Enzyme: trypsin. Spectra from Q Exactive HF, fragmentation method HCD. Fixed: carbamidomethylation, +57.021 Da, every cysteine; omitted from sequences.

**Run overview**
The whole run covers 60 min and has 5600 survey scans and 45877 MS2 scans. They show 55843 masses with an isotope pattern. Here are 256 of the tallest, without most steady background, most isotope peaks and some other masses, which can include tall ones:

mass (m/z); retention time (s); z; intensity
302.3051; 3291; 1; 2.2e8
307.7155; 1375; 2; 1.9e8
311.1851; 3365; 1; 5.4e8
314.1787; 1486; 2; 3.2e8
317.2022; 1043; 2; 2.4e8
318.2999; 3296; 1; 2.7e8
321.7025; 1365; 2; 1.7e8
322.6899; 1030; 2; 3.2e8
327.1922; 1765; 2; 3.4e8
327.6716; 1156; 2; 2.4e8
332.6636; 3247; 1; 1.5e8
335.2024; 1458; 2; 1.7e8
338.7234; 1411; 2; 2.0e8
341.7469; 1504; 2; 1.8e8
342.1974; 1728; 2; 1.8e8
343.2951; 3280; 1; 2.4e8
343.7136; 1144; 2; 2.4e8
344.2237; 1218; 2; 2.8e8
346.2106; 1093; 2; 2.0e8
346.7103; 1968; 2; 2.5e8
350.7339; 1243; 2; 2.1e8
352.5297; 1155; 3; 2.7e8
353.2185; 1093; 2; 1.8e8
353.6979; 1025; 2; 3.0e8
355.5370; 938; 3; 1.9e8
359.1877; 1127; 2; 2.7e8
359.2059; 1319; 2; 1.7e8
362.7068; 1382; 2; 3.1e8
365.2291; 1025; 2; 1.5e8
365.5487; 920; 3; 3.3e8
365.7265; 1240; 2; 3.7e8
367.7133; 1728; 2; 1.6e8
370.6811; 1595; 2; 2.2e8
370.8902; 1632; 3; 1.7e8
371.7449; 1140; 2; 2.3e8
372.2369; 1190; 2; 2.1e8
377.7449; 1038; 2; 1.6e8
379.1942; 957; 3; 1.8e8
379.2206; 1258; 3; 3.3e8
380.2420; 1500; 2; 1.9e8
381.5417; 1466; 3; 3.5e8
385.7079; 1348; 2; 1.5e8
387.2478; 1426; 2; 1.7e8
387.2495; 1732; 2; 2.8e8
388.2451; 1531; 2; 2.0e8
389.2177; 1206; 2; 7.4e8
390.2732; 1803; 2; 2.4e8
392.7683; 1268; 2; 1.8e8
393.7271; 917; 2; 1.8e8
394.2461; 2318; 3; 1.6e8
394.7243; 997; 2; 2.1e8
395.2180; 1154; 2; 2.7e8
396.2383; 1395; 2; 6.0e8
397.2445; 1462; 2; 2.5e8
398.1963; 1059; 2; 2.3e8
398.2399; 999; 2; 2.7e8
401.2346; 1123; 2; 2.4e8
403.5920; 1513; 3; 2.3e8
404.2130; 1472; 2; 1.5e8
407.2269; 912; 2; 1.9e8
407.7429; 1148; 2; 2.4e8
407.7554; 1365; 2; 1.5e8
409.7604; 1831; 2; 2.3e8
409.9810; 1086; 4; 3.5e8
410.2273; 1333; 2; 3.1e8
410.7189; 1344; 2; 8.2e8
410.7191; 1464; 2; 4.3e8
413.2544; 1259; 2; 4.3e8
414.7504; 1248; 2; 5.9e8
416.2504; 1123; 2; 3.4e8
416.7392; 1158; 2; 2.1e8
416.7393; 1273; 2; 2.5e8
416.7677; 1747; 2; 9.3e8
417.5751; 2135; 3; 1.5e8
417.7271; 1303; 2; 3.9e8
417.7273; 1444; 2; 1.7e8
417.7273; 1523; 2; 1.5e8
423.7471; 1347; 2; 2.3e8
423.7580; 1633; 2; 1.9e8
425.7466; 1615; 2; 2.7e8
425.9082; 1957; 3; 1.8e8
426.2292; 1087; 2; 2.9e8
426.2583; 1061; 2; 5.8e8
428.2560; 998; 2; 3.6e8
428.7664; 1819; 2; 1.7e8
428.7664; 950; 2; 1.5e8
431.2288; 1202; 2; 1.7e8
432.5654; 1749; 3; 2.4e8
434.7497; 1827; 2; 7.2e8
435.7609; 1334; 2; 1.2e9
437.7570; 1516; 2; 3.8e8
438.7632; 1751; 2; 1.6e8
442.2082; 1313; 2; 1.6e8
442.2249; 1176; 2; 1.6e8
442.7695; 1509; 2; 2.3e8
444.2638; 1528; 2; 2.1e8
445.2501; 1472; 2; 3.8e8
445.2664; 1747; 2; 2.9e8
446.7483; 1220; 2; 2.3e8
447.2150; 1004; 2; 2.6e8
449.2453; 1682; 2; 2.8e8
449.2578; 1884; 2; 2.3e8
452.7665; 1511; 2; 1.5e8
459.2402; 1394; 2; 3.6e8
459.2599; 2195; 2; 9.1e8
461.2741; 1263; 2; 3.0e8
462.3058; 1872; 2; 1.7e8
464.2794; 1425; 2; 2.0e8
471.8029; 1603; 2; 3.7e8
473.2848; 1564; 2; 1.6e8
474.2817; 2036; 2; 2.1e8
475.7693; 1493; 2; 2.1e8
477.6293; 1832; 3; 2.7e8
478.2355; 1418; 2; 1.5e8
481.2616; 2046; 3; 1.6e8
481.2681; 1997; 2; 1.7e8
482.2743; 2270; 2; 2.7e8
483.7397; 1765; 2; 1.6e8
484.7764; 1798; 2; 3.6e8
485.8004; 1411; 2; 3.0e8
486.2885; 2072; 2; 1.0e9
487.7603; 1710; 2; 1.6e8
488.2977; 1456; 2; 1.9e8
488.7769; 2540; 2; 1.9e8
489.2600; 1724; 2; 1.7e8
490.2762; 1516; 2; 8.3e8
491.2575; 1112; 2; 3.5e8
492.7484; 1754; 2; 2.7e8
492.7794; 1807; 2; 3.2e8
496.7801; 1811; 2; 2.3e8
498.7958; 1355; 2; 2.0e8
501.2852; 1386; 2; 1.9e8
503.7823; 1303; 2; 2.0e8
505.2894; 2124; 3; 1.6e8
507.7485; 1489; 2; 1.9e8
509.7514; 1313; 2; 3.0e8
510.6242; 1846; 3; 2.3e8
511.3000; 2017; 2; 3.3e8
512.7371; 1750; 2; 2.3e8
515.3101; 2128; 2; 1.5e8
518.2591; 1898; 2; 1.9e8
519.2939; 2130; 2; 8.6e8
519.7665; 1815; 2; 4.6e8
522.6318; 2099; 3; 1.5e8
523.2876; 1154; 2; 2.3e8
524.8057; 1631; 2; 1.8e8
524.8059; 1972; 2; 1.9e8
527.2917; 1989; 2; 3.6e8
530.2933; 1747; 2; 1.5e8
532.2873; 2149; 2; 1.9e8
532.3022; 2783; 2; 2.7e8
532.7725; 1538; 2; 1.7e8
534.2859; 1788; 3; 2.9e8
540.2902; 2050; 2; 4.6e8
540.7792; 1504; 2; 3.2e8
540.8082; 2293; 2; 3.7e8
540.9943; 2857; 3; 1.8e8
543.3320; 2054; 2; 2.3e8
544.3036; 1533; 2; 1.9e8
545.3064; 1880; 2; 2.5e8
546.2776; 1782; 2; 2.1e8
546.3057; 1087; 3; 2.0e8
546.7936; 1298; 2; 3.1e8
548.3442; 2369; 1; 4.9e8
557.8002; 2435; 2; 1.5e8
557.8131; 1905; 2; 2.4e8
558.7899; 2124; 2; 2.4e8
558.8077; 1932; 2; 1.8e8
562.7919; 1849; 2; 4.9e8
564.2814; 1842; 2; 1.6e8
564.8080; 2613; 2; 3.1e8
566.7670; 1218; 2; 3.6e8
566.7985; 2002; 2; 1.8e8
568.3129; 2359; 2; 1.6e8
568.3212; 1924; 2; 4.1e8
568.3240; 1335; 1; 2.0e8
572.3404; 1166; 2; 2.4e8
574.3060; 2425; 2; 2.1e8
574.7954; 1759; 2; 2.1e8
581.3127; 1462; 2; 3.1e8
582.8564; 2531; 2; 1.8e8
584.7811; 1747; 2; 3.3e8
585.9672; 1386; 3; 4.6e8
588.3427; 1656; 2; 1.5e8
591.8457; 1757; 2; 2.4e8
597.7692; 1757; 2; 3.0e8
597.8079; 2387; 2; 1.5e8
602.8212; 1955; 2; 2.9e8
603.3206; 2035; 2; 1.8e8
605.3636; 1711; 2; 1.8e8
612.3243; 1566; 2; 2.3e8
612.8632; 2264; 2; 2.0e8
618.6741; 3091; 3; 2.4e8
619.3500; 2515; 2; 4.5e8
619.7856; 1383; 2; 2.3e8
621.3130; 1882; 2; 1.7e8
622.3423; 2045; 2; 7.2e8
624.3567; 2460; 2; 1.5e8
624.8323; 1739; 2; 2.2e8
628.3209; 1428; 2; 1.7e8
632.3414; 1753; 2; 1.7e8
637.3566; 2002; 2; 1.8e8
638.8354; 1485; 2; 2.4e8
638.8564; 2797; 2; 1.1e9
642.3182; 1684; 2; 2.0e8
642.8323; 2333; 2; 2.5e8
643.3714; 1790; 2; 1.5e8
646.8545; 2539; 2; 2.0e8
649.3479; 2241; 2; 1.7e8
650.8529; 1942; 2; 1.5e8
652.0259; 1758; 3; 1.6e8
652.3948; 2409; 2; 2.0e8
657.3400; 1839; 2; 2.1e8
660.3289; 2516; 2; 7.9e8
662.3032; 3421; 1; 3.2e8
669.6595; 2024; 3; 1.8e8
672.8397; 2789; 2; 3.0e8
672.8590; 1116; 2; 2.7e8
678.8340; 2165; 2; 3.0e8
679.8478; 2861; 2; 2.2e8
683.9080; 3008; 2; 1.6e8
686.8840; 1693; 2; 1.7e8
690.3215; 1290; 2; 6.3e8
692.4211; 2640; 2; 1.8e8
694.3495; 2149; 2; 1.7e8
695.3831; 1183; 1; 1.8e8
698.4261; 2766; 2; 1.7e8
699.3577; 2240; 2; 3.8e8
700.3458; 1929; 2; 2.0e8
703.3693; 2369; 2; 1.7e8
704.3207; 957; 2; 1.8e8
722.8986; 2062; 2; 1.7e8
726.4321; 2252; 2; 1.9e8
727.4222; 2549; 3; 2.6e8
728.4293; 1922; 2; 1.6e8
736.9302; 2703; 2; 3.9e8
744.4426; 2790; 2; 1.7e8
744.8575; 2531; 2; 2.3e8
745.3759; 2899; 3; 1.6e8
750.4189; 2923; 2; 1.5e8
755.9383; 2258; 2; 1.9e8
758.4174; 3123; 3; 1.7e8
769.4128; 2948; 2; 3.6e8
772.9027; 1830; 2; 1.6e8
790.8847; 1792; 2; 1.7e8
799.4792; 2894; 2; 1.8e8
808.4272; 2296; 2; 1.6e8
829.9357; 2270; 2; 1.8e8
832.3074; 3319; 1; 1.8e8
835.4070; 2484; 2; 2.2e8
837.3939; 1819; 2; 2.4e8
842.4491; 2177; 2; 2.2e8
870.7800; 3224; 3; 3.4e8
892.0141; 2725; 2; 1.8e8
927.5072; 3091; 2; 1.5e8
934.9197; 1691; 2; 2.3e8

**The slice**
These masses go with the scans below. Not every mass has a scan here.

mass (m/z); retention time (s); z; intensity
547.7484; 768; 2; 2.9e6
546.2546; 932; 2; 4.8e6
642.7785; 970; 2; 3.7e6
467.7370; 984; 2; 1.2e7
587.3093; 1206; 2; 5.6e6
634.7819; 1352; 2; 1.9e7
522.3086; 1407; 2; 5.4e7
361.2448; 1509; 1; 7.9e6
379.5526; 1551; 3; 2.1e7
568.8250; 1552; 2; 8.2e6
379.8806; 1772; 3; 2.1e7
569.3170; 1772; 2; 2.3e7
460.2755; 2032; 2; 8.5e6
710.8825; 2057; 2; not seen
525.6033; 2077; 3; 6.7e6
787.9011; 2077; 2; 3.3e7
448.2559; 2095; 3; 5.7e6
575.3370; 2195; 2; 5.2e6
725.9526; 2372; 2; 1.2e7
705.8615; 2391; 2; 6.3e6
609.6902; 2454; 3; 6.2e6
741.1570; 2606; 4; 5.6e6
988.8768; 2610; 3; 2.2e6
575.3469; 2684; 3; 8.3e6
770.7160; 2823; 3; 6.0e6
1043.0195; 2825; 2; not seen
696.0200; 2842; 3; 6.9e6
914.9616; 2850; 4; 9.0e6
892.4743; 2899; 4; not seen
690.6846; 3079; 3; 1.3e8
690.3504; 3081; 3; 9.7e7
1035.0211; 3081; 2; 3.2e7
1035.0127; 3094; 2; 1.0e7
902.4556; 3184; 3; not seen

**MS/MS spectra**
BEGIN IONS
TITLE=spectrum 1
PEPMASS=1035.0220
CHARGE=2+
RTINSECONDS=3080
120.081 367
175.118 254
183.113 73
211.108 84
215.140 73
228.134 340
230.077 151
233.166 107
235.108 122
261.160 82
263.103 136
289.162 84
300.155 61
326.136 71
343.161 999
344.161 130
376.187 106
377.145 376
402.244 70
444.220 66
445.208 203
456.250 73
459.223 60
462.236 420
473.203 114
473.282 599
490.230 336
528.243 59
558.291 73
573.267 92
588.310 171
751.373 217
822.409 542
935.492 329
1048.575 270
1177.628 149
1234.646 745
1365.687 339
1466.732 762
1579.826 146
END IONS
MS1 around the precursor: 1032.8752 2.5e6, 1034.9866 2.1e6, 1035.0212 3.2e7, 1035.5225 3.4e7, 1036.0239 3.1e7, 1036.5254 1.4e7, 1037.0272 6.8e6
Peptide call: LNDFITMGELIAYDALNR (99%)
Peak identities: {"y1": 175.118, "y2": 289.162, "y3": 402.244, "y4": 473.282, "y5": 588.310, "y6": 751.373, "y7": 822.409, "y8": 935.492, "y9": 1048.575, "y10": 1177.628, "y11": 1234.646, "y12": 1365.687, "y13": 1466.732, "y14": 1579.826, "b2": 228.134, "b3": 343.161, "b4": 490.230, "b2-NH3": 211.108, "b3-NH3": 326.136, "b4-NH3": 473.203, "a4": 462.236, "int. IT": 215.140, "int. ND": 230.077, "int. FI-CO": 233.166, "int. AY": 235.108, "int. FI": 261.160, "int. DF": 263.103, "int. GEL": 300.155, "int. DFI": 376.187, "int. NDF": 377.145, "Imm-F": 120.081}

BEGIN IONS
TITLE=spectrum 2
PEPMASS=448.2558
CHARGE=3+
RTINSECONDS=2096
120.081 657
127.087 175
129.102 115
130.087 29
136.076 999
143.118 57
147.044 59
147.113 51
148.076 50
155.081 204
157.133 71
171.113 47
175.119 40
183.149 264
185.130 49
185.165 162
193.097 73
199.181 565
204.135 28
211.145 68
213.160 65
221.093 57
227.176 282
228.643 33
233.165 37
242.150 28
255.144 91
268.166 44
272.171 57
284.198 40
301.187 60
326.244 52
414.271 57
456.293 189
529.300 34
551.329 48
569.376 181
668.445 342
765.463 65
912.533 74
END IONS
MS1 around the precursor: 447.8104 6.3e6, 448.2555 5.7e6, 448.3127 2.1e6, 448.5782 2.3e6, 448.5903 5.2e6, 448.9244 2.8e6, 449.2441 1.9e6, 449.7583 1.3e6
Peptide call: YGPIFTIHLGPK (99%)
Peak identities: {"y1": 147.113, "y3": 301.187, "y4": 414.271, "y5": 551.329, "y7": 765.463, "y8": 912.533, "b2": 221.093, "y1-H2O": 129.102, "y1-NH3": 130.087, "a2": 193.097, "int. GPI": 268.166, "Imm-F": 120.081, "Imm-Y": 136.076}

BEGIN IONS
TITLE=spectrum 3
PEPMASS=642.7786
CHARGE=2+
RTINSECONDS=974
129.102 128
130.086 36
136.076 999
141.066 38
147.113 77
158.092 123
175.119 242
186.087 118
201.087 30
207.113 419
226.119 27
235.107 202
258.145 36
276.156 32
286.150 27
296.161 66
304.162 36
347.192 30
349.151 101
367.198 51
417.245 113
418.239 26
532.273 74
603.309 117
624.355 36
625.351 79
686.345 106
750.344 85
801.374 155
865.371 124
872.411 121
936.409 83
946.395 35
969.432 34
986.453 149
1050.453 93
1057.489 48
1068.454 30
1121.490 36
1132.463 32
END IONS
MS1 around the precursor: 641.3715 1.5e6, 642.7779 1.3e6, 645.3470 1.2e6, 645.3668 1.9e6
Peptide call: YANADM(ox)ADLER (99%)
Peak identities: {"y1": 175.119, "y2": 304.162, "y3": 417.245, "y4": 532.273, "y5": 603.309, "y6": 750.344, "y7": 865.371, "y8": 936.409, "y9": 1050.453, "y10": 1121.490, "b2": 235.107, "b3": 349.151, "y1-NH3": 158.092, "y2-H2O": 286.150, "y6-CH4SO": 686.345, "y7-CH4SO": 801.374, "y8-CH4SO": 872.411, "y9-CH4SO": 986.453, "y10-CH4SO": 1057.489, "a2": 207.113, "int. AN": 186.087, "Imm-Y": 136.076}

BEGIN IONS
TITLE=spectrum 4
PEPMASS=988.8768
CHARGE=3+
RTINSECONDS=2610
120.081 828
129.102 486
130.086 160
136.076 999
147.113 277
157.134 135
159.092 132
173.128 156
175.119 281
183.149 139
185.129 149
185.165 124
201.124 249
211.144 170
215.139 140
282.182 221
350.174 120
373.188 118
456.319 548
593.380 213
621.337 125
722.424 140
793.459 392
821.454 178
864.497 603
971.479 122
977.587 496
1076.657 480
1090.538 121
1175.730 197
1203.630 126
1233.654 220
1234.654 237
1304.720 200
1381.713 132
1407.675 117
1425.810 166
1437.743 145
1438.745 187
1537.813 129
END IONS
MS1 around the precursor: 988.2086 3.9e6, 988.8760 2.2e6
Peptide call: ISVYTTRPDTVFGVSYVVLAAEHPLVK as its M+3 isotope (99%)
Peak identities: {"y1": 147.113, "y4": 456.319, "y5": 593.380, "y6": 722.424, "y7": 793.459, "y8": 864.497, "y9": 977.587, "y10": 1076.657, "y11": 1175.730, "y13": 1425.810, "b2": 201.124, "b7": 821.454, "b11": 1233.654, "b13": 1437.743, "y1-H2O": 129.102, "y1-NH3": 130.086, "b3-H2O": 282.182, "a2": 173.128, "int. LA-CO": 157.134, "int. PL-CO": 183.149, "int. LA": 185.129, "int. PL": 211.144, "int. SVY": 350.174, "Imm-F": 120.081, "Imm-Y": 136.076, "b11 M+1": 1234.654, "b13 M+1": 1438.745}

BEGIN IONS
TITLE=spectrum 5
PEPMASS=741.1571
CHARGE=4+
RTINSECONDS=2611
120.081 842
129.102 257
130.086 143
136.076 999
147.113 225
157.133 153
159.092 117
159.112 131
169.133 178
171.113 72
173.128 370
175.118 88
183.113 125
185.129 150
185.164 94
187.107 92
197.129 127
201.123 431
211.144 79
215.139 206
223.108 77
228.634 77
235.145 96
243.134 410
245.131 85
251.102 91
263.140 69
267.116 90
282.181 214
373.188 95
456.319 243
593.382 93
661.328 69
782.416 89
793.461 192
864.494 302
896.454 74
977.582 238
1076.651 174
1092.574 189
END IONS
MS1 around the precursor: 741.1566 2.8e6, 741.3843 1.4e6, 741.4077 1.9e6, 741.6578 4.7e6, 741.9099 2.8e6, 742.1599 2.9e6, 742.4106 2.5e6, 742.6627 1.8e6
Peptide call: ISVYTTRPDTVFGVSYVVLAAEHPLVK (90%)
Peak identities: {"y1": 147.113, "y4": 456.319, "y5": 593.382, "y7": 793.461, "y8": 864.494, "y9": 977.582, "y10": 1076.651, "b2": 201.123, "y1-H2O": 129.102, "y1-NH3": 130.086, "b2-H2O": 183.113, "b3-H2O": 282.181, "a2": 173.128, "int. LA-CO": 157.133, "int. SV-CO": 159.112, "int. LA": 185.129, "int. SV": 187.107, "int. PL": 211.144, "int. SY-CO": 223.108, "int. VY-CO": 235.145, "int. SY": 251.102, "int. VY": 263.140, "Imm-F": 120.081, "Imm-Y": 136.076}

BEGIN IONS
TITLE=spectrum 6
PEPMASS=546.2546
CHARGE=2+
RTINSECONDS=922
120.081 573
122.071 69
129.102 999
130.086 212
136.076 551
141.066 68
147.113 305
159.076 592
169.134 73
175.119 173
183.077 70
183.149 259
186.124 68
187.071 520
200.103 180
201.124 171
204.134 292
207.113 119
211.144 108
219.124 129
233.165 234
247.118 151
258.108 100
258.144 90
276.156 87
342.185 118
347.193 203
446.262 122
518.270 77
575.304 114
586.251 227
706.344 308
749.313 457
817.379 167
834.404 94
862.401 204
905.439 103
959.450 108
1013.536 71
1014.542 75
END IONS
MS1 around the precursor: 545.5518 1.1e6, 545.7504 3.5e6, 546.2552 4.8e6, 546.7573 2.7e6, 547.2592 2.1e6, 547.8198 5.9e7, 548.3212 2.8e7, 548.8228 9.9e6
Peptide call: DAAQMEVAEK (99%)
Peak identities: {"y1": 147.113, "y2": 276.156, "y3": 347.193, "y4": 446.262, "y5": 575.304, "y6": 706.344, "y7": 834.404, "y8": 905.439, "b2": 187.071, "b3": 258.108, "y1-H2O": 129.102, "y1-NH3": 130.086, "y2-H2O": 258.144, "y7-NH3": 817.379, "y9-NH3": 959.450, "a2": 159.076}

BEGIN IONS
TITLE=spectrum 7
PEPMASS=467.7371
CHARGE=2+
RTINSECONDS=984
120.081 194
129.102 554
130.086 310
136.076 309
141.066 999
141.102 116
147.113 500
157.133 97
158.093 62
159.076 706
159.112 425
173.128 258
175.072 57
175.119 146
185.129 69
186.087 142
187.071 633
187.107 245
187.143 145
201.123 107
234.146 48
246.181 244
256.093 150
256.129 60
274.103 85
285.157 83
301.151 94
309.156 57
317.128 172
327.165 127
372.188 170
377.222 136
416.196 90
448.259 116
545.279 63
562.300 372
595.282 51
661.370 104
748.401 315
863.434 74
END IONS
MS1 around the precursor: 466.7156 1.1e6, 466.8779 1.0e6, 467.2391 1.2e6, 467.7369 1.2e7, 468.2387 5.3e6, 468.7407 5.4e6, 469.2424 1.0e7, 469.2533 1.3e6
Peptide call: ADSVNAMVK (99%)
Peak identities: {"y1": 147.113, "y2": 246.181, "y3": 377.222, "y4": 448.259, "y5": 562.300, "y6": 661.370, "y7": 748.401, "y8": 863.434, "b2": 187.071, "b3": 274.103, "y1-H2O": 129.102, "y1-NH3": 130.086, "y5-NH3": 545.279, "b3-H2O": 256.093, "a2": 159.076, "int. NA-CO": 158.093, "int. SV-CO": 159.112, "int. NA": 186.087, "int. SV": 187.107, "int. VNA": 285.157, "int. SVN": 301.151, "int. NAM": 317.128, "int. SVNA": 372.188, "int. VNAM": 416.196}

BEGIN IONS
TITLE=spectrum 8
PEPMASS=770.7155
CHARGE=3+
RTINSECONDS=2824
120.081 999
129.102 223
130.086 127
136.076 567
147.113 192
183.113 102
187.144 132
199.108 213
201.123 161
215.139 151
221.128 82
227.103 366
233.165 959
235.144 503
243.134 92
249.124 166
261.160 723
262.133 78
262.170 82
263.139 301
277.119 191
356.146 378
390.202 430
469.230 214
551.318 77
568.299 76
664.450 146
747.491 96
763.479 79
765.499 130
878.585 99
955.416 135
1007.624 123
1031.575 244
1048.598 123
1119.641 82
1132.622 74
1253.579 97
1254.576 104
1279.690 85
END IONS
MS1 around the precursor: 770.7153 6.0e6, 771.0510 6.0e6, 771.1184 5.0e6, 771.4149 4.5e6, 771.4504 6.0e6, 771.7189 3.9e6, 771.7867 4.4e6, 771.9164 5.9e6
Peptide call: LFEVPEELVNAIHEYTYDK as its M+1 isotope (90%)
Peak identities: {"y1": 147.113, "y7": 955.416, "y10": 1253.579, "b2": 261.160, "b3": 390.202, "y1-H2O": 129.102, "y1-NH3": 130.086, "a2": 233.165, "int. PE-CO": 199.108, "int. EL-CO": 215.139, "int. PE": 227.103, "int. EL": 243.134, "int. FE-CO": 249.124, "int. FE": 277.119, "int. PEE": 356.146, "int. PEEL": 469.230, "int. PEELV": 568.299, "Imm-F": 120.081, "Imm-Y": 136.076, "y10 M+1": 1254.576}

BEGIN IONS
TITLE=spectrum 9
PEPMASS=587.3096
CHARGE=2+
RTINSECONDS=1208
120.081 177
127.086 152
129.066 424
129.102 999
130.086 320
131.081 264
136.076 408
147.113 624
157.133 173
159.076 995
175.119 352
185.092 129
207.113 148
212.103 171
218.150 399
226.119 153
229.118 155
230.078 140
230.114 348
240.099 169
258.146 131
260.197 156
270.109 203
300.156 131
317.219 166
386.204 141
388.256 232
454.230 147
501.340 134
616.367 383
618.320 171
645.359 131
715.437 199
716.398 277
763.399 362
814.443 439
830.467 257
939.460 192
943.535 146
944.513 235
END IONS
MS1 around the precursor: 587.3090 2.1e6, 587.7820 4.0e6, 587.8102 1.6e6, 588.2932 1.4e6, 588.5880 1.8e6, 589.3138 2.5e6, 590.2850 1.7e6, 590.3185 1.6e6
Peptide call: TGANDVDIAVAK (99%)
Peak identities: {"y1": 147.113, "y2": 218.150, "y3": 317.219, "y4": 388.256, "y5": 501.340, "y6": 616.367, "y7": 715.437, "y8": 830.467, "y9": 944.513, "b2": 159.076, "b3": 230.114, "y1-H2O": 129.102, "y1-NH3": 130.086, "b3-H2O": 212.103, "a2": 131.081, "int. GA": 129.066, "int. DI": 229.118, "int. ND": 230.078, "int. DIA": 300.156}

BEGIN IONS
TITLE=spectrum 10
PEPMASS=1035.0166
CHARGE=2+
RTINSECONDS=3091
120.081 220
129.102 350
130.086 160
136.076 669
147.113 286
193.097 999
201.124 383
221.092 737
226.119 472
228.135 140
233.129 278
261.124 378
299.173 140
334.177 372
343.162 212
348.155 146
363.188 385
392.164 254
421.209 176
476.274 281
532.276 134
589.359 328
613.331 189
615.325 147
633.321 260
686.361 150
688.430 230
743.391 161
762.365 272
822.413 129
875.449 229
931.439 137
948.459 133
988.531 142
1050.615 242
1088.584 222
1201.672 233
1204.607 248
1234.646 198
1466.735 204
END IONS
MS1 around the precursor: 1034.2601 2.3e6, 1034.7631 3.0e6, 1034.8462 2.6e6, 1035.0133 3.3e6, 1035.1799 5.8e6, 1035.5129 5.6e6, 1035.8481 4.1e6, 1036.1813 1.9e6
The same precursor as scan 1 and at about the same time. Recurring here: scan 1's b2, b3, y7, y11 and y13.
Peptide call: LNDFITMGELIAYDALNR (90%)
Peak identities: {"y7": 822.413, "y11": 1234.646, "y13": 1466.735, "b2": 228.135, "b3": 343.162, "Imm-F": 120.081, "Imm-Y": 136.076}

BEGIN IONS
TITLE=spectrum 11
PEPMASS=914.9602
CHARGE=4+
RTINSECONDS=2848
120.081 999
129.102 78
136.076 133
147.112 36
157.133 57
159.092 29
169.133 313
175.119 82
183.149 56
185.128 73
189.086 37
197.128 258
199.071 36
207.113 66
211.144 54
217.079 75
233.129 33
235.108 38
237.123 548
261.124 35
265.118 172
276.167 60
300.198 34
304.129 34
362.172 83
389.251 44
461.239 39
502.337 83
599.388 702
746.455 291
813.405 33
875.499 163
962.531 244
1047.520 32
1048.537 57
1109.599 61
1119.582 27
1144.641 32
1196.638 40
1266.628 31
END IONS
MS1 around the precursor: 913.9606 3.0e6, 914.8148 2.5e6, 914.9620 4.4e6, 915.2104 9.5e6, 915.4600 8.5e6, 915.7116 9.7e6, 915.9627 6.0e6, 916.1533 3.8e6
Peptide call: TYPVPYKQEEMEELMHTIGTTTFSELPLLTR as its M+2 isotope (90%)
Peak identities: {"y1": 175.119, "y2": 276.167, "y3": 389.251, "y4": 502.337, "y5": 599.388, "y5^2+": 300.198, "b2": 265.118, "b3": 362.172, "b4": 461.239, "y22-NH3^2+": 1266.628, "a2": 237.123, "int. PV-CO": 169.133, "int. LP-CO": 183.149, "int. PV": 197.128, "int. FS-CO": 207.113, "int. LP": 211.144, "int. YP-CO": 233.129, "int. FS": 235.108, "int. YP": 261.124, "Imm-F": 120.081, "Imm-Y": 136.076}

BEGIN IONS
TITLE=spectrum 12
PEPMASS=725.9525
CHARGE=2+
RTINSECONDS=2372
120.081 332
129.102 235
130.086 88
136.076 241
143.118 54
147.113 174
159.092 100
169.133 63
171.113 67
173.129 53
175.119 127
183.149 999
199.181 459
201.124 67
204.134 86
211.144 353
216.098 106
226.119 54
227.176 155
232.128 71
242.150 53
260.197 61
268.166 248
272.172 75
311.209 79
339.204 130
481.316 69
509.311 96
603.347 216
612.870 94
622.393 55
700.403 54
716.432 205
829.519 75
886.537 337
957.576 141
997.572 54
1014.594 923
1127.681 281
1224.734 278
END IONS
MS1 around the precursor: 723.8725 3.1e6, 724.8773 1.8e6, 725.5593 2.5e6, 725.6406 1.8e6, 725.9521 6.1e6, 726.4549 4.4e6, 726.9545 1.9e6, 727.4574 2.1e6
Peptide call: IIPLGAGLINQTLK (99%)
Peak identities: {"y1": 147.113, "y2": 260.197, "y5": 603.347, "y6": 716.432, "y7": 829.519, "y8": 886.537, "y9": 957.576, "y10": 1014.594, "y11": 1127.681, "y12": 1224.734, "y12^2+": 612.870, "b2": 227.176, "b7": 622.393, "y1-H2O": 129.102, "y1-NH3": 130.086, "y10-NH3": 997.572, "a2": 199.181, "int. LG-CO": 143.118, "int. LG": 171.113, "int. IP-CO": 183.149, "int. IP": 211.144, "int. LGA": 242.150, "int. PLG": 268.166, "int. PLGA": 339.204, "int. PLGAGL": 509.311}

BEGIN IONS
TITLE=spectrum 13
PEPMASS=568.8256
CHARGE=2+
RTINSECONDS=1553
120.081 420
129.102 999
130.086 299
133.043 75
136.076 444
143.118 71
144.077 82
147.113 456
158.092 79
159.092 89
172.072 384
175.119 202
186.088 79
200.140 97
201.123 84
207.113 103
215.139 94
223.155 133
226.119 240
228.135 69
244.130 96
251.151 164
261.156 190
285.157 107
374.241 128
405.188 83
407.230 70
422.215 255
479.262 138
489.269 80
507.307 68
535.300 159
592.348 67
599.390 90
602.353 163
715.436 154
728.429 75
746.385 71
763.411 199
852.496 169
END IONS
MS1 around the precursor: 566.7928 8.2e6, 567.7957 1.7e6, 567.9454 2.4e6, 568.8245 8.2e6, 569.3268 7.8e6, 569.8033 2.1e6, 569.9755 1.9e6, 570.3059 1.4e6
Peptide call: NGIHIIDLNK (99%)
Peak identities: {"y1": 147.113, "y2": 261.156, "y3": 374.241, "y4": 489.269, "y5": 602.353, "y6": 715.436, "y7": 852.496, "b2": 172.072, "b3": 285.157, "b4": 422.215, "b5": 535.300, "b7": 763.411, "y1-H2O": 129.102, "y1-NH3": 130.086, "y2-NH3": 244.130, "b4-NH3": 405.188, "b7-NH3": 746.385, "a2": 144.077, "a5": 507.307, "int. LN-CO": 200.140, "int. IH-CO": 223.155, "int. LN": 228.135, "int. IH": 251.151, "int. HIID": 479.262}

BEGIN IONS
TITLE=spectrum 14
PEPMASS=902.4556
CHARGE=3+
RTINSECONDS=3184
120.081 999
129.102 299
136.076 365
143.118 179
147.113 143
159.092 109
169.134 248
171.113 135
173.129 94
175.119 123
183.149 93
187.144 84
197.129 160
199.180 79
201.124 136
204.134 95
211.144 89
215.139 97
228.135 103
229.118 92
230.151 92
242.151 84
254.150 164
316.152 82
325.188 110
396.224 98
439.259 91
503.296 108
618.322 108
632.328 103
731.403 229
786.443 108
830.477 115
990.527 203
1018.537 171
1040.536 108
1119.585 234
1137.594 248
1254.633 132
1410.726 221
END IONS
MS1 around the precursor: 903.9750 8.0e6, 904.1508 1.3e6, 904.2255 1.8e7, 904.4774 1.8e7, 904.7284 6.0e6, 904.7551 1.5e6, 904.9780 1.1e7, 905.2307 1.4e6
Peptide call: AVEEAGADAISMINTLTGMVIDINTR (90%)
Peak identities: {"y1": 175.119, "y4": 503.296, "y5": 618.322, "y6": 731.403, "y7": 830.477, "y9": 1018.537, "y10": 1119.585, "b2": 171.113, "a2": 143.118}

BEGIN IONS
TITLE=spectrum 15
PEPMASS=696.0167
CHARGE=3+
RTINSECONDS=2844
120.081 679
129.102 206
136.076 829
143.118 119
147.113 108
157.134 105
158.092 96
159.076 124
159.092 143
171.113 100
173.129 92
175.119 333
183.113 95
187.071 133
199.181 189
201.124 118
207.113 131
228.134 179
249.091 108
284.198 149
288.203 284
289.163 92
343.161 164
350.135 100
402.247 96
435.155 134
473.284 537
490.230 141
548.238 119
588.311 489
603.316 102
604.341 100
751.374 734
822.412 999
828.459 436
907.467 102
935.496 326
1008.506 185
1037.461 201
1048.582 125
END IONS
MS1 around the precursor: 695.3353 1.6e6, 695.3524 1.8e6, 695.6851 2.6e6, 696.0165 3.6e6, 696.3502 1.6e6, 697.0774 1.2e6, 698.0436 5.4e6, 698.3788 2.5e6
Peptide call: LNDFITM(ox)GELIAYDALNR as its M+1 isotope (99%)
Peak identities: {"y1": 175.119, "y2": 289.163, "y3": 402.247, "y4": 473.284, "y5": 588.311, "y6": 751.374, "y7": 822.412, "y8": 935.496, "y9": 1048.582, "b2": 228.134, "b3": 343.161, "b4": 490.230, "b5": 603.316, "b9": 1037.461, "y1-NH3": 158.092, "int. GE-CO": 159.076, "int. GE": 187.071, "int. TM(ox)": 249.091, "int. AYD": 350.135, "int. TM(ox)GE": 435.155, "Imm-F": 120.081, "Imm-Y": 136.076}

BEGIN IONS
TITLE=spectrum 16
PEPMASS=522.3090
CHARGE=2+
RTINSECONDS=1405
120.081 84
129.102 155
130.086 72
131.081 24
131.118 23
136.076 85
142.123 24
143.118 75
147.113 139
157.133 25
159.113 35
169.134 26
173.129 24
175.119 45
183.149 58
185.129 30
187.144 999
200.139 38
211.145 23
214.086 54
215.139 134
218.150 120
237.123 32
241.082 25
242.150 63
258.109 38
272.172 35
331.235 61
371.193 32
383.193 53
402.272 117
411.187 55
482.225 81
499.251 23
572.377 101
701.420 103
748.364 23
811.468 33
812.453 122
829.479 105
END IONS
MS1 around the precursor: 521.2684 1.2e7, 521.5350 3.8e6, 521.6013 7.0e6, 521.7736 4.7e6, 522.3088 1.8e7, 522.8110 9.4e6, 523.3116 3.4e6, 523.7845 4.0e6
Peptide call: TLQEGIALAK (99%)
Peak identities: {"y1": 147.113, "y2": 218.150, "y3": 331.235, "y4": 402.272, "y6": 572.377, "y7": 701.420, "y8": 829.479, "b2": 215.139, "y1-H2O": 129.102, "y1-NH3": 130.086, "y2-H2O": 200.139, "y8-H2O": 811.468, "y8-NH3": 812.453, "a2": 187.144, "int. IA-CO": 157.133, "int. IA": 185.129, "int. LQ": 242.150, "int. QE": 258.109, "int. LQE": 371.193}

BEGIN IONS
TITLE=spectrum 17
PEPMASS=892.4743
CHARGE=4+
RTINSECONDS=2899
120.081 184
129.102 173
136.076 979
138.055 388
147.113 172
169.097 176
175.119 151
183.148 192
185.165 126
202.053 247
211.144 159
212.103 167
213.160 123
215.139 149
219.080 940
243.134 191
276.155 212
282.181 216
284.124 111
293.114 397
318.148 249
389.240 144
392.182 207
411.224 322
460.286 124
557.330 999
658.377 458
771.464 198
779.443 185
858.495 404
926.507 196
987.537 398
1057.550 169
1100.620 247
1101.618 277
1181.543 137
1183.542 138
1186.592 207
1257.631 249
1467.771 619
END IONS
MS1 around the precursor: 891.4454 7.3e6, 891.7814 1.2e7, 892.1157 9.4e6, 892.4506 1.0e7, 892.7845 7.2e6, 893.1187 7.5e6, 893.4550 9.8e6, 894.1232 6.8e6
Peptide call: no confident match
Some peaks fit a peptide that may have been co-isolated: NPGEAEFHQAVYEVLESITPAIEK/3 at m/z 891.11, with y1 147.113, b2 212.103, y2 276.155, y3 389.240, y5 557.330, y6 658.377, y7 771.464, y8 858.495, y9 987.537, y10 1100.620

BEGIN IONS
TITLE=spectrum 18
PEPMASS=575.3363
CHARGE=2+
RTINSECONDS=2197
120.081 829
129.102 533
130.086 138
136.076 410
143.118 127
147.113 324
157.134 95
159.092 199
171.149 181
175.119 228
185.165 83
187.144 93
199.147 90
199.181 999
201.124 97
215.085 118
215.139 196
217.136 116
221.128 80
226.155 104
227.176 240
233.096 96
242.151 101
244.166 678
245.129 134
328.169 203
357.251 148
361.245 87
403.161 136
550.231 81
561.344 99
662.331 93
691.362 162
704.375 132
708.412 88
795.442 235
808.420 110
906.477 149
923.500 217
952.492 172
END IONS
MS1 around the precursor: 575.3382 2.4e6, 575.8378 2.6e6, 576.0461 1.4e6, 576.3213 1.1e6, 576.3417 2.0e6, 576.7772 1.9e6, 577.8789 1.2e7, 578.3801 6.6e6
Peptide call: IIQSFGFLPK (99%)
Peak identities: {"y1": 147.113, "y2": 244.166, "y3": 357.251, "y5": 561.344, "y6": 708.412, "y7": 795.442, "y8": 923.500, "b2": 227.176, "y1-H2O": 129.102, "y1-NH3": 130.086, "y2-H2O": 226.155, "y8-NH3": 906.477, "a2": 199.181, "int. IQ": 242.151, "Imm-F": 120.081}

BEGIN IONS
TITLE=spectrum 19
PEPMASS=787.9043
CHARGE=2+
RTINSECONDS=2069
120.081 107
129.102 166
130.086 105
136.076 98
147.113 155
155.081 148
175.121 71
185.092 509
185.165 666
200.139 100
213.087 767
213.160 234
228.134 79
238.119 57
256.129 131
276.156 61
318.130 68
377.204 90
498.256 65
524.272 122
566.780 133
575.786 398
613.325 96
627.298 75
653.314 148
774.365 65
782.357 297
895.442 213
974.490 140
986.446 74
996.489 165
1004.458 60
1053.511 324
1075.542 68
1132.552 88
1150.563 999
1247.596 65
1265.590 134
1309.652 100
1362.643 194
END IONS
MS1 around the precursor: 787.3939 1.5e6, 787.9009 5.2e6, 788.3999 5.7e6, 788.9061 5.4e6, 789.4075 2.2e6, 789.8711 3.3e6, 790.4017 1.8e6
Peptide call: VLPDPGTIEEFTEK (99%)
Peak identities: {"y1": 147.113, "y2": 276.156, "y3": 377.204, "y4": 524.272, "y5": 653.314, "y6": 782.357, "y7": 895.442, "y8": 996.489, "y9": 1053.511, "y10": 1150.563, "y10^2+": 575.786, "y11": 1265.590, "y12": 1362.643, "b2": 213.160, "y1-H2O": 129.102, "y1-NH3": 130.086, "y10-H2O": 1132.552, "y10-H2O^2+": 566.780, "a2": 185.165, "int. PG": 155.081, "int. PD-CO": 185.092, "int. PD": 213.087, "int. PGT-H2O": 238.119, "int. PGT": 256.129, "int. PGTIE": 498.256, "int. PGTIEE": 627.298, "Imm-F": 120.081}

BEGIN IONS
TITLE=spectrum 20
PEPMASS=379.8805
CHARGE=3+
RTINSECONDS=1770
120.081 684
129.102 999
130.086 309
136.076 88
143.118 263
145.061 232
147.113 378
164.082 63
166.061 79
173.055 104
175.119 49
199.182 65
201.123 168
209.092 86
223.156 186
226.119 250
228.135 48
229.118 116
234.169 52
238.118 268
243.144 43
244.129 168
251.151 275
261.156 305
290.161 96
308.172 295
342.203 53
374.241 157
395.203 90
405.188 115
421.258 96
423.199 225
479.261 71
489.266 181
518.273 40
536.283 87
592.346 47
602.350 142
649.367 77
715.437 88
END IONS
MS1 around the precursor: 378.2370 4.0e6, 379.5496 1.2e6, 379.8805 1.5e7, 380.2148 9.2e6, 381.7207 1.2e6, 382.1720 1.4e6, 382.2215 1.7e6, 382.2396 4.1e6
Compared with scan 13, the neutral mass is about 0.98 Da heavier. Recurring here: scan 13's y1, y2, y3, y4, y5 and y6. Shifted by that mass: scan 13's b2 to 173.055, b4 to 423.199, b5 to 536.283.
Peptide call: N(deam)GIHIIDLNK (98%)
Peak identities: {"y1": 147.113, "y2": 261.156, "y3": 374.241, "y4": 489.266, "y5": 602.350, "y6": 715.437, "b2": 173.055, "b4": 423.199, "b5": 536.283, "b6": 649.367, "y1-H2O": 129.102, "y1-NH3": 130.086, "y2-H2O": 243.144, "y2-NH3": 244.129, "b4-H2O": 405.188, "b5-H2O": 518.273, "a2": 145.061, "a4": 395.203, "int. GIH": 308.172, "int. IID": 342.203, "int. GIHI": 421.258, "int. HIID": 479.261}

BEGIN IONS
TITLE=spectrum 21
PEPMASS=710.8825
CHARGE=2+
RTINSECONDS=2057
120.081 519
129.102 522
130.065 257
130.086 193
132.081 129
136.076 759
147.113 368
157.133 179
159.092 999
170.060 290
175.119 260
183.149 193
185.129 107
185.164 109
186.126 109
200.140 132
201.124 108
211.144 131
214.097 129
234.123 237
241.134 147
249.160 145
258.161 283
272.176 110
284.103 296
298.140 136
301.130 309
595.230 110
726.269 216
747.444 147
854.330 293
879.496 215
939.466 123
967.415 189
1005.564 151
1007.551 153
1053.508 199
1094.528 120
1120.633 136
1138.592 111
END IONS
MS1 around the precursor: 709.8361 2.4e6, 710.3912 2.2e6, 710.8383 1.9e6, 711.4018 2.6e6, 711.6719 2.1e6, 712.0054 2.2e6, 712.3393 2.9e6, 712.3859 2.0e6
Peptide call: WNIQYNQLTLK (90%)
Peak identities: {"y1": 147.113, "y7": 879.496, "y8": 1007.551, "y9": 1120.633, "b2": 301.130, "y1-H2O": 129.102, "y1-NH3": 130.086, "b2-NH3": 284.103, "Imm-Y": 136.076, "Imm-W": 159.092}

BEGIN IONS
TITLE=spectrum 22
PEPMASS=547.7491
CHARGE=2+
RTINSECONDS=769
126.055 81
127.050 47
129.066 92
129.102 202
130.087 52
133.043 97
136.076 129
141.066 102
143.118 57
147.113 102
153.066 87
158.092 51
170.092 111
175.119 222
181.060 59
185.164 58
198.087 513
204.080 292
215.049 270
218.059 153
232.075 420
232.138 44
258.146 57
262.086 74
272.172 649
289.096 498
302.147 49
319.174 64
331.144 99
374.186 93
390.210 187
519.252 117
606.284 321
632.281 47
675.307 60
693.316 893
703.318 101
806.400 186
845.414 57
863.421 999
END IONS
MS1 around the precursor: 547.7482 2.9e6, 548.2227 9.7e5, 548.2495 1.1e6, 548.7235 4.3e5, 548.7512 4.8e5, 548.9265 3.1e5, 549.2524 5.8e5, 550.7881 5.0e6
Peptide call: ACGLSSEASGR (99%)
Peak identities: {"y1": 175.119, "y2": 232.138, "y3": 319.174, "y4": 390.210, "y5": 519.252, "y6": 606.284, "y7": 693.316, "y8": 806.400, "y9": 863.421, "b2": 232.075, "b3": 289.096, "y1-NH3": 158.092, "y3-NH3": 302.147, "y7-H2O": 675.307, "y9-H2O": 845.414, "a2": 204.080, "int. CG": 218.059, "int. GLS": 258.146, "int. CGL": 331.144, "Imm-C(cam)": 133.043}

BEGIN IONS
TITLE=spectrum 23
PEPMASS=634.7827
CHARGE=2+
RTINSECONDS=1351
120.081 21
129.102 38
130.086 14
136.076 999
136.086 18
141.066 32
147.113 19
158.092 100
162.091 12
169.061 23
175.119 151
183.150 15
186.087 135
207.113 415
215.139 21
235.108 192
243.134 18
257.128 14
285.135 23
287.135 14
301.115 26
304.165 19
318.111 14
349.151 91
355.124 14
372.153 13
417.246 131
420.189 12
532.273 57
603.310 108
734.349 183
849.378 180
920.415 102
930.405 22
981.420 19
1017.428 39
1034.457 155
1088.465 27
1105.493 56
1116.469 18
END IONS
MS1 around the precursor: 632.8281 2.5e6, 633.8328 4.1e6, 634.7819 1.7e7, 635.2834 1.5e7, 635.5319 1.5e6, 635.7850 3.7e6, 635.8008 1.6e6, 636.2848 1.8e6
Against scan 3, this peptide measures about 15.99 Da lighter. Recurring here: scan 3's b2, b3, y1, y2, y3, y4 and y5. Moved by the same mass: that scan's y6 to 734.349, y7 to 849.378, y8 to 920.415, y9 to 1034.457, y10 to 1105.493.
Peptide call: YANADMADLER (99%)
Peak identities: {"y1": 175.119, "y2": 304.165, "y3": 417.246, "y4": 532.273, "y5": 603.310, "y6": 734.349, "y7": 849.378, "y8": 920.415, "y9": 1034.457, "y10": 1105.493, "b2": 235.108, "b3": 349.151, "b4": 420.189, "y1-NH3": 158.092, "y2-NH3": 287.135, "y9-NH3": 1017.428, "y10-NH3": 1088.465, "a2": 207.113, "int. AN": 186.087, "int. LE-CO": 215.139, "int. LE": 243.134, "int. NAD": 301.115, "int. ADM": 318.111, "int. ANAD": 372.153, "Imm-Y": 136.076}

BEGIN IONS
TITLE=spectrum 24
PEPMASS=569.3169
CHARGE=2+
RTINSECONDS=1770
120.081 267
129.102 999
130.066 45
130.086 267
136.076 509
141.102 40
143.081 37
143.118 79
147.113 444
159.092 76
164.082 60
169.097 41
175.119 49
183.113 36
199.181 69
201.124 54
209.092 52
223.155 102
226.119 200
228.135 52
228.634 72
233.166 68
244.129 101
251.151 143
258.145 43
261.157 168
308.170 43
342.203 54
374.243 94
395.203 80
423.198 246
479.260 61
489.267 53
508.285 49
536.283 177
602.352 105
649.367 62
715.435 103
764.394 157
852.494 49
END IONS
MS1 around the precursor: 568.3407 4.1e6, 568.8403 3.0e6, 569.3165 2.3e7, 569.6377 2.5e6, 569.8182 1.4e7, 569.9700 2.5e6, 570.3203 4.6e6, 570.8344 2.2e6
Same neutral mass as scan 20, in a different charge state and at about the same time. Recurring here: that scan's b5, b6, y1, y2, y3, y4, y5 and y6.
Peptide call: N(deam)GIHIIDLNK (95%)
Peak identities: {"y1": 147.113, "y2": 261.157, "y3": 374.243, "y4": 489.267, "y5": 602.352, "y6": 715.435, "y7": 852.494, "b4": 423.198, "b5": 536.283, "b6": 649.367, "b7": 764.394, "y1-H2O": 129.102, "y1-NH3": 130.086, "y2-NH3": 244.129, "a3": 258.145, "a4": 395.203, "a5": 508.285, "int. GIH": 308.170, "int. IID": 342.203, "int. HIID": 479.260}

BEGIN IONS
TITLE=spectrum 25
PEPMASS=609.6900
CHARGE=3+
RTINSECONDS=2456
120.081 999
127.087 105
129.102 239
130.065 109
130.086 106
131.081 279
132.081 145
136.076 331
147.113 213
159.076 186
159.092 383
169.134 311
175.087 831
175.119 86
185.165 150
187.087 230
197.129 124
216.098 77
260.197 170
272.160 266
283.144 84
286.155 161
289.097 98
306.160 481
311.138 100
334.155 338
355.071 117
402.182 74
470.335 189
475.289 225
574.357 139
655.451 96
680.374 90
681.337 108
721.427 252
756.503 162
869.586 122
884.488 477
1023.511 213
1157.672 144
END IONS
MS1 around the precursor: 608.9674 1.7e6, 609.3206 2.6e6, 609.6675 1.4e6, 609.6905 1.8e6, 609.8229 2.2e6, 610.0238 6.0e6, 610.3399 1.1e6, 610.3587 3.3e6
Peptide call: SAIVWLCQLTGKPILK (99%)
Peak identities: {"y1": 147.113, "y2": 260.197, "y4": 470.335, "y6": 655.451, "y7": 756.503, "y8": 869.586, "y10": 1157.672, "b2": 159.076, "b3": 272.160, "y1-H2O": 129.102, "y1-NH3": 130.086, "a2": 131.081, "int. LCQ": 402.182, "Imm-W": 159.092}
Likely also present: FWYFVSQLK/2 at m/z 609.32, with b2 334.155, y4 475.289, y5 574.357, y6 721.427, y7 884.488

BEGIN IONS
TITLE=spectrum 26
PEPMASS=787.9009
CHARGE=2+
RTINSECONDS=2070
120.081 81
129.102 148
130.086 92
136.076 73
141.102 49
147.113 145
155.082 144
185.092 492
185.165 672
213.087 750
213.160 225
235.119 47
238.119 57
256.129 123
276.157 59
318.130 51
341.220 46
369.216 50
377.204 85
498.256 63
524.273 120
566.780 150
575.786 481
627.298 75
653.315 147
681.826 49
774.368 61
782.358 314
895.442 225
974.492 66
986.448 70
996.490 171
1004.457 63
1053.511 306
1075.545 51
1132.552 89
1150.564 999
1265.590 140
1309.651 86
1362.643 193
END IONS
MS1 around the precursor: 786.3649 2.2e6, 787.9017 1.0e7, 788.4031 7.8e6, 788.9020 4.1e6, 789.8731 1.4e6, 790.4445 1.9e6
Same precursor as scan 19 and at about the same time. Shared peaks include that scan's y6, y7, y8, y9, y10, y10^2+, y11 and y12.
Peptide call: VLPDPGTIEEFTEK (99%)
Peak identities: {"y1": 147.113, "y2": 276.157, "y3": 377.204, "y4": 524.273, "y5": 653.315, "y6": 782.358, "y7": 895.442, "y8": 996.490, "y9": 1053.511, "y10": 1150.564, "y10^2+": 575.786, "y11": 1265.590, "y12": 1362.643, "y12^2+": 681.826, "b2": 213.160, "y1-H2O": 129.102, "y1-NH3": 130.086, "y10-H2O": 1132.552, "y10-H2O^2+": 566.780, "a2": 185.165, "int. PG": 155.082, "int. PD-CO": 185.092, "int. PD": 213.087, "int. PGT-H2O": 238.119, "int. PGT": 256.129, "int. PGTI": 369.216, "int. PGTIE": 498.256, "int. PGTIEE": 627.298, "Imm-F": 120.081}

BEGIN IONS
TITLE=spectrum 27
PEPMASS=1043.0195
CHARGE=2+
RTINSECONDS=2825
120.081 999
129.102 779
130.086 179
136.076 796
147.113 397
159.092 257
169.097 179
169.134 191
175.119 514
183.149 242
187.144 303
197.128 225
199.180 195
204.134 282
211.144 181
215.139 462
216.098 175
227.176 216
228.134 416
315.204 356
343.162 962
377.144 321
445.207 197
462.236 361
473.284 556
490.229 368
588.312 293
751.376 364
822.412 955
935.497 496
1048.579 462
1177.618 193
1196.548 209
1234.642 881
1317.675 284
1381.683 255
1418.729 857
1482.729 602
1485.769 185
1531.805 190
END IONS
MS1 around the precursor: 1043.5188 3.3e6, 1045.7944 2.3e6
Against scan 1, the neutral mass is about 16.00 Da heavier. Recurring here: scan 1's y4, y5, y6, y7, y8, y9, y10 and y11. Shifted by that mass: that scan's y12 to 1381.683, y13 to 1482.729.
Peptide call: LNDFITM(ox)GELIAYDALNR (99%)
Peak identities: {"y1": 175.119, "y4": 473.284, "y5": 588.312, "y6": 751.376, "y7": 822.412, "y8": 935.497, "y9": 1048.579, "y10": 1177.618, "y11": 1234.642, "y12": 1381.683, "y13": 1482.729, "b2": 228.134, "b3": 343.162, "b4": 490.229, "y12-CH4SO": 1317.675, "y13-CH4SO": 1418.729, "y14-CH4SO": 1531.805, "a4": 462.236, "int. IT-CO": 187.144, "int. IT-H2O": 197.128, "int. LI-CO": 199.180, "int. IT": 215.139, "int. LI": 227.176, "int. NDF": 377.144, "Imm-F": 120.081, "Imm-Y": 136.076}

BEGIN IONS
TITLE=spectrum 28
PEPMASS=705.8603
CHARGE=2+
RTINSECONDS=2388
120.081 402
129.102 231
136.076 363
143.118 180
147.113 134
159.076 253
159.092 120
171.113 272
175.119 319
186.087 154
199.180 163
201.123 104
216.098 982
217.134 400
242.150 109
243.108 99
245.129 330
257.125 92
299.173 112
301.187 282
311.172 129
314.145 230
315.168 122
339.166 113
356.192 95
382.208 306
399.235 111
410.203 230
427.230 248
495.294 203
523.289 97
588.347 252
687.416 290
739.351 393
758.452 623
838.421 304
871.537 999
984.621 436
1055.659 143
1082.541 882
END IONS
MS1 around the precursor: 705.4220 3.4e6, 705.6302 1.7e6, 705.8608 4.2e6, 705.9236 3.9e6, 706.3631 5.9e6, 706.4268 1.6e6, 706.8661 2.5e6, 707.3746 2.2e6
Peptide call: TGGLPFVGTGWYR (99%)
Peak identities: {"y1": 175.119, "y6": 739.351, "y7": 838.421, "y9": 1082.541, "b2": 159.076, "b3": 216.098, "b4-H2O": 311.172, "int. VGTG": 315.168, "Imm-F": 120.081, "Imm-Y": 136.076, "Imm-W": 159.092}

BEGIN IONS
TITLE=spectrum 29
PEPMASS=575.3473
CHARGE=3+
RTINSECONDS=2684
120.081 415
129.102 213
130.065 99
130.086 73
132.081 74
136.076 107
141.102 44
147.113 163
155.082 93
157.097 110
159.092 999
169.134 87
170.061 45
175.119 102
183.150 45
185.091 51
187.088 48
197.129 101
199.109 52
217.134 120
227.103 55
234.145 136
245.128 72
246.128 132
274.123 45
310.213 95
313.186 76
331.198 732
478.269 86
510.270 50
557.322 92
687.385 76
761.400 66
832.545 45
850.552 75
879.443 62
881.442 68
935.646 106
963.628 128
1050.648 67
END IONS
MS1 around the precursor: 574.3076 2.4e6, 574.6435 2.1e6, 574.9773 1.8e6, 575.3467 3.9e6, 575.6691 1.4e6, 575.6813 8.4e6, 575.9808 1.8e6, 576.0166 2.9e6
Peptide call: VGLLRPITLWPFPSK (50%); VGILRPITLWPFPSK (50%)
Leucine and isoleucine cannot be told apart here.
Peak identities (top candidate): {"y1": 147.113, "y2": 234.145, "y3": 331.198, "y4": 478.269, "y6": 761.400, "b2": 157.097, "b8": 850.552, "b9": 963.628, "y1-NH3": 130.086, "y3-H2O": 313.186, "b8-H2O": 832.545, "a2": 129.102, "a9": 935.646, "int. PS": 185.091, "int. PF-CO": 217.134, "int. PF": 245.128, "Imm-F": 120.081, "Imm-W": 159.092}

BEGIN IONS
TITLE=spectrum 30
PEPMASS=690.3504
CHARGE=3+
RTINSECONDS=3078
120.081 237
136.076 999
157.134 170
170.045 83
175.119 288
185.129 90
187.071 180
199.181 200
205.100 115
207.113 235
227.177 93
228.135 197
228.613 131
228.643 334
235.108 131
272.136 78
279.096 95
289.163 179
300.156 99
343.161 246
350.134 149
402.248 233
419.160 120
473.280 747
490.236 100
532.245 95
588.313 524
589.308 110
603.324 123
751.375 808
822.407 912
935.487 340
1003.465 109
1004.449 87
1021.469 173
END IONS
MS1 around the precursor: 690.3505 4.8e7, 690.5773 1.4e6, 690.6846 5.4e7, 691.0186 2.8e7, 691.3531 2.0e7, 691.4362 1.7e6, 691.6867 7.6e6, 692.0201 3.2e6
Same neutral mass as scan 1, in a different charge state and at about the same time. Recurring here: that scan's y1, y2, y3, y4, y5, y6, y7 and y8.
Peptide call: LNDFITMGELIAYDALNR (99%)
Peak identities: {"y1": 175.119, "y2": 289.163, "y3": 402.248, "y4": 473.280, "y5": 588.313, "y6": 751.375, "y7": 822.407, "y8": 935.487, "y10^2+": 589.308, "b2": 228.135, "b3": 343.161, "b4": 490.236, "b5": 603.324, "b9": 1021.469, "y2-NH3": 272.136, "b9-H2O": 1003.465, "b9-NH3": 1004.449, "int. IA-CO": 157.134, "int. IA": 185.129, "int. GE": 187.071, "int. LI-CO": 199.181, "int. AY-CO": 207.113, "int. LI": 227.177, "int. AY": 235.108, "int. YD": 279.096, "int. GEL": 300.156, "int. AYD": 350.134, "int. TMGE": 419.160, "Imm-F": 120.081, "Imm-Y": 136.076}

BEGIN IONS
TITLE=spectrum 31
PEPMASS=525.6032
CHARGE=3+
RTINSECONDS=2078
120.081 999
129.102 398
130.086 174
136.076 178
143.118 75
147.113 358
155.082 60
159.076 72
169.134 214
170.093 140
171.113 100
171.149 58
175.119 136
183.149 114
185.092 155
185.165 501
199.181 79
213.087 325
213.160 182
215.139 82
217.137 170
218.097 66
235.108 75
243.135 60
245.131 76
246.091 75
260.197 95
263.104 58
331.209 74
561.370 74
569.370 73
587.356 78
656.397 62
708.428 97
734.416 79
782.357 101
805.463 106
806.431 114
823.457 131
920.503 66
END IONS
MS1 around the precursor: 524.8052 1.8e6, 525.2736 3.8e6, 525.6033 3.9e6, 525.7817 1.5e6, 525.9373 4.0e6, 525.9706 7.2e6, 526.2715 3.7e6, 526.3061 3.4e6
The same neutral mass as scan 26, at another charge and at about the same time. Recurring here: scan 26's b2, y1 and y6.
Peptide call: VLPDPGTIEEFTEK (60%)
Peak identities: {"y1": 147.113, "y6": 782.357, "b2": 213.160, "y1-H2O": 129.102, "y1-NH3": 130.086, "a2": 185.165, "Imm-F": 120.081}

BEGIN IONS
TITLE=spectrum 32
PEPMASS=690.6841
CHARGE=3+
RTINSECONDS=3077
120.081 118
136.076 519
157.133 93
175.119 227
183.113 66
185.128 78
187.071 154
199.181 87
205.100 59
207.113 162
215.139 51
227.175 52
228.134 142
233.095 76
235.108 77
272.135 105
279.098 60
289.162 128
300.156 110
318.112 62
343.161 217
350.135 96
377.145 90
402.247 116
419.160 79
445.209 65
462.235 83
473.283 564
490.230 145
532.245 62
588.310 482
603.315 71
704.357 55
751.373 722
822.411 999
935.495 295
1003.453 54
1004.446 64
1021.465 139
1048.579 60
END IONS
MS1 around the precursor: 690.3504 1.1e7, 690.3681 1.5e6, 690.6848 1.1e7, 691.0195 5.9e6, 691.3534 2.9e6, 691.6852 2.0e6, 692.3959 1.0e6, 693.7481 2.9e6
Peptide call: LNDFITMGELIAYDALNR as its M+1 isotope (99%)
Peak identities: {"y1": 175.119, "y2": 289.162, "y3": 402.247, "y4": 473.283, "y5": 588.310, "y6": 751.373, "y7": 822.411, "y8": 935.495, "y9": 1048.579, "b2": 228.134, "b3": 343.161, "b4": 490.230, "b5": 603.315, "b6": 704.357, "b9": 1021.465, "y2-NH3": 272.135, "b9-H2O": 1003.453, "b9-NH3": 1004.446, "a4": 462.235, "int. IA-CO": 157.133, "int. IA": 185.128, "int. GE": 187.071, "int. LI-CO": 199.181, "int. TM-CO": 205.100, "int. AY-CO": 207.113, "int. IT": 215.139, "int. LI": 227.175, "int. TM": 233.095, "int. AY": 235.108, "int. YD": 279.098, "int. GEL": 300.156, "int. MGE": 318.112, "int. AYD": 350.135, "int. NDF": 377.145, "int. TMGE": 419.160, "Imm-F": 120.081, "Imm-Y": 136.076}

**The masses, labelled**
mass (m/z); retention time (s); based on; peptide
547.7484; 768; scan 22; ACGLSSEASGR
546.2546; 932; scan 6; DAAQMEVAEK
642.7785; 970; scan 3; YANADM(ox)ADLER
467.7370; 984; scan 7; ADSVNAMVK
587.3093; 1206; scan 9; TGANDVDIAVAK
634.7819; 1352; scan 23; YANADMADLER
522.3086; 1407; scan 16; TLQEGIALAK
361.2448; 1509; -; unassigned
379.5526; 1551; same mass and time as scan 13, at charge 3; NGIHIIDLNK
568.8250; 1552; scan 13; NGIHIIDLNK
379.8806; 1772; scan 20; N(deam)GIHIIDLNK
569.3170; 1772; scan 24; N(deam)GIHIIDLNK
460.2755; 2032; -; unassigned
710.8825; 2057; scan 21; WNIQYNQLTLK
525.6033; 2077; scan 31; VLPDPGTIEEFTEK (uncertain)
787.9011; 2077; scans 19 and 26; VLPDPGTIEEFTEK
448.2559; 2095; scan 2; YGPIFTIHLGPK
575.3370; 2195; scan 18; IIQSFGFLPK
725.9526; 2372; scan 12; IIPLGAGLINQTLK
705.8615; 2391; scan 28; TGGLPFVGTGWYR
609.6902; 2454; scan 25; SAIVWLCQLTGKPILK
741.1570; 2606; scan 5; ISVYTTRPDTVFGVSYVVLAAEHPLVK
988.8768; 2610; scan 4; ISVYTTRPDTVFGVSYVVLAAEHPLVK as its M+3 isotope
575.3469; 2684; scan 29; VGLLRPITLWPFPSK (I or L uncertain)
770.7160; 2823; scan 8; LFEVPEELVNAIHEYTYDK as its M+1 isotope
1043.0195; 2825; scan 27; LNDFITM(ox)GELIAYDALNR
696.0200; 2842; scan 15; LNDFITM(ox)GELIAYDALNR as its M+1 isotope
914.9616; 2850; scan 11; TYPVPYKQEEMEELMHTIGTTTFSELPLLTR as its M+2 isotope
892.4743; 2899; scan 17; unassigned
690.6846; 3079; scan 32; LNDFITMGELIAYDALNR as its M+1 isotope
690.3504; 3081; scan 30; LNDFITMGELIAYDALNR
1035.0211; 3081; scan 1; LNDFITMGELIAYDALNR
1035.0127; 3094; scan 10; LNDFITMGELIAYDALNR
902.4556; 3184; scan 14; AVEEAGADAISMINTLTGMVIDINTR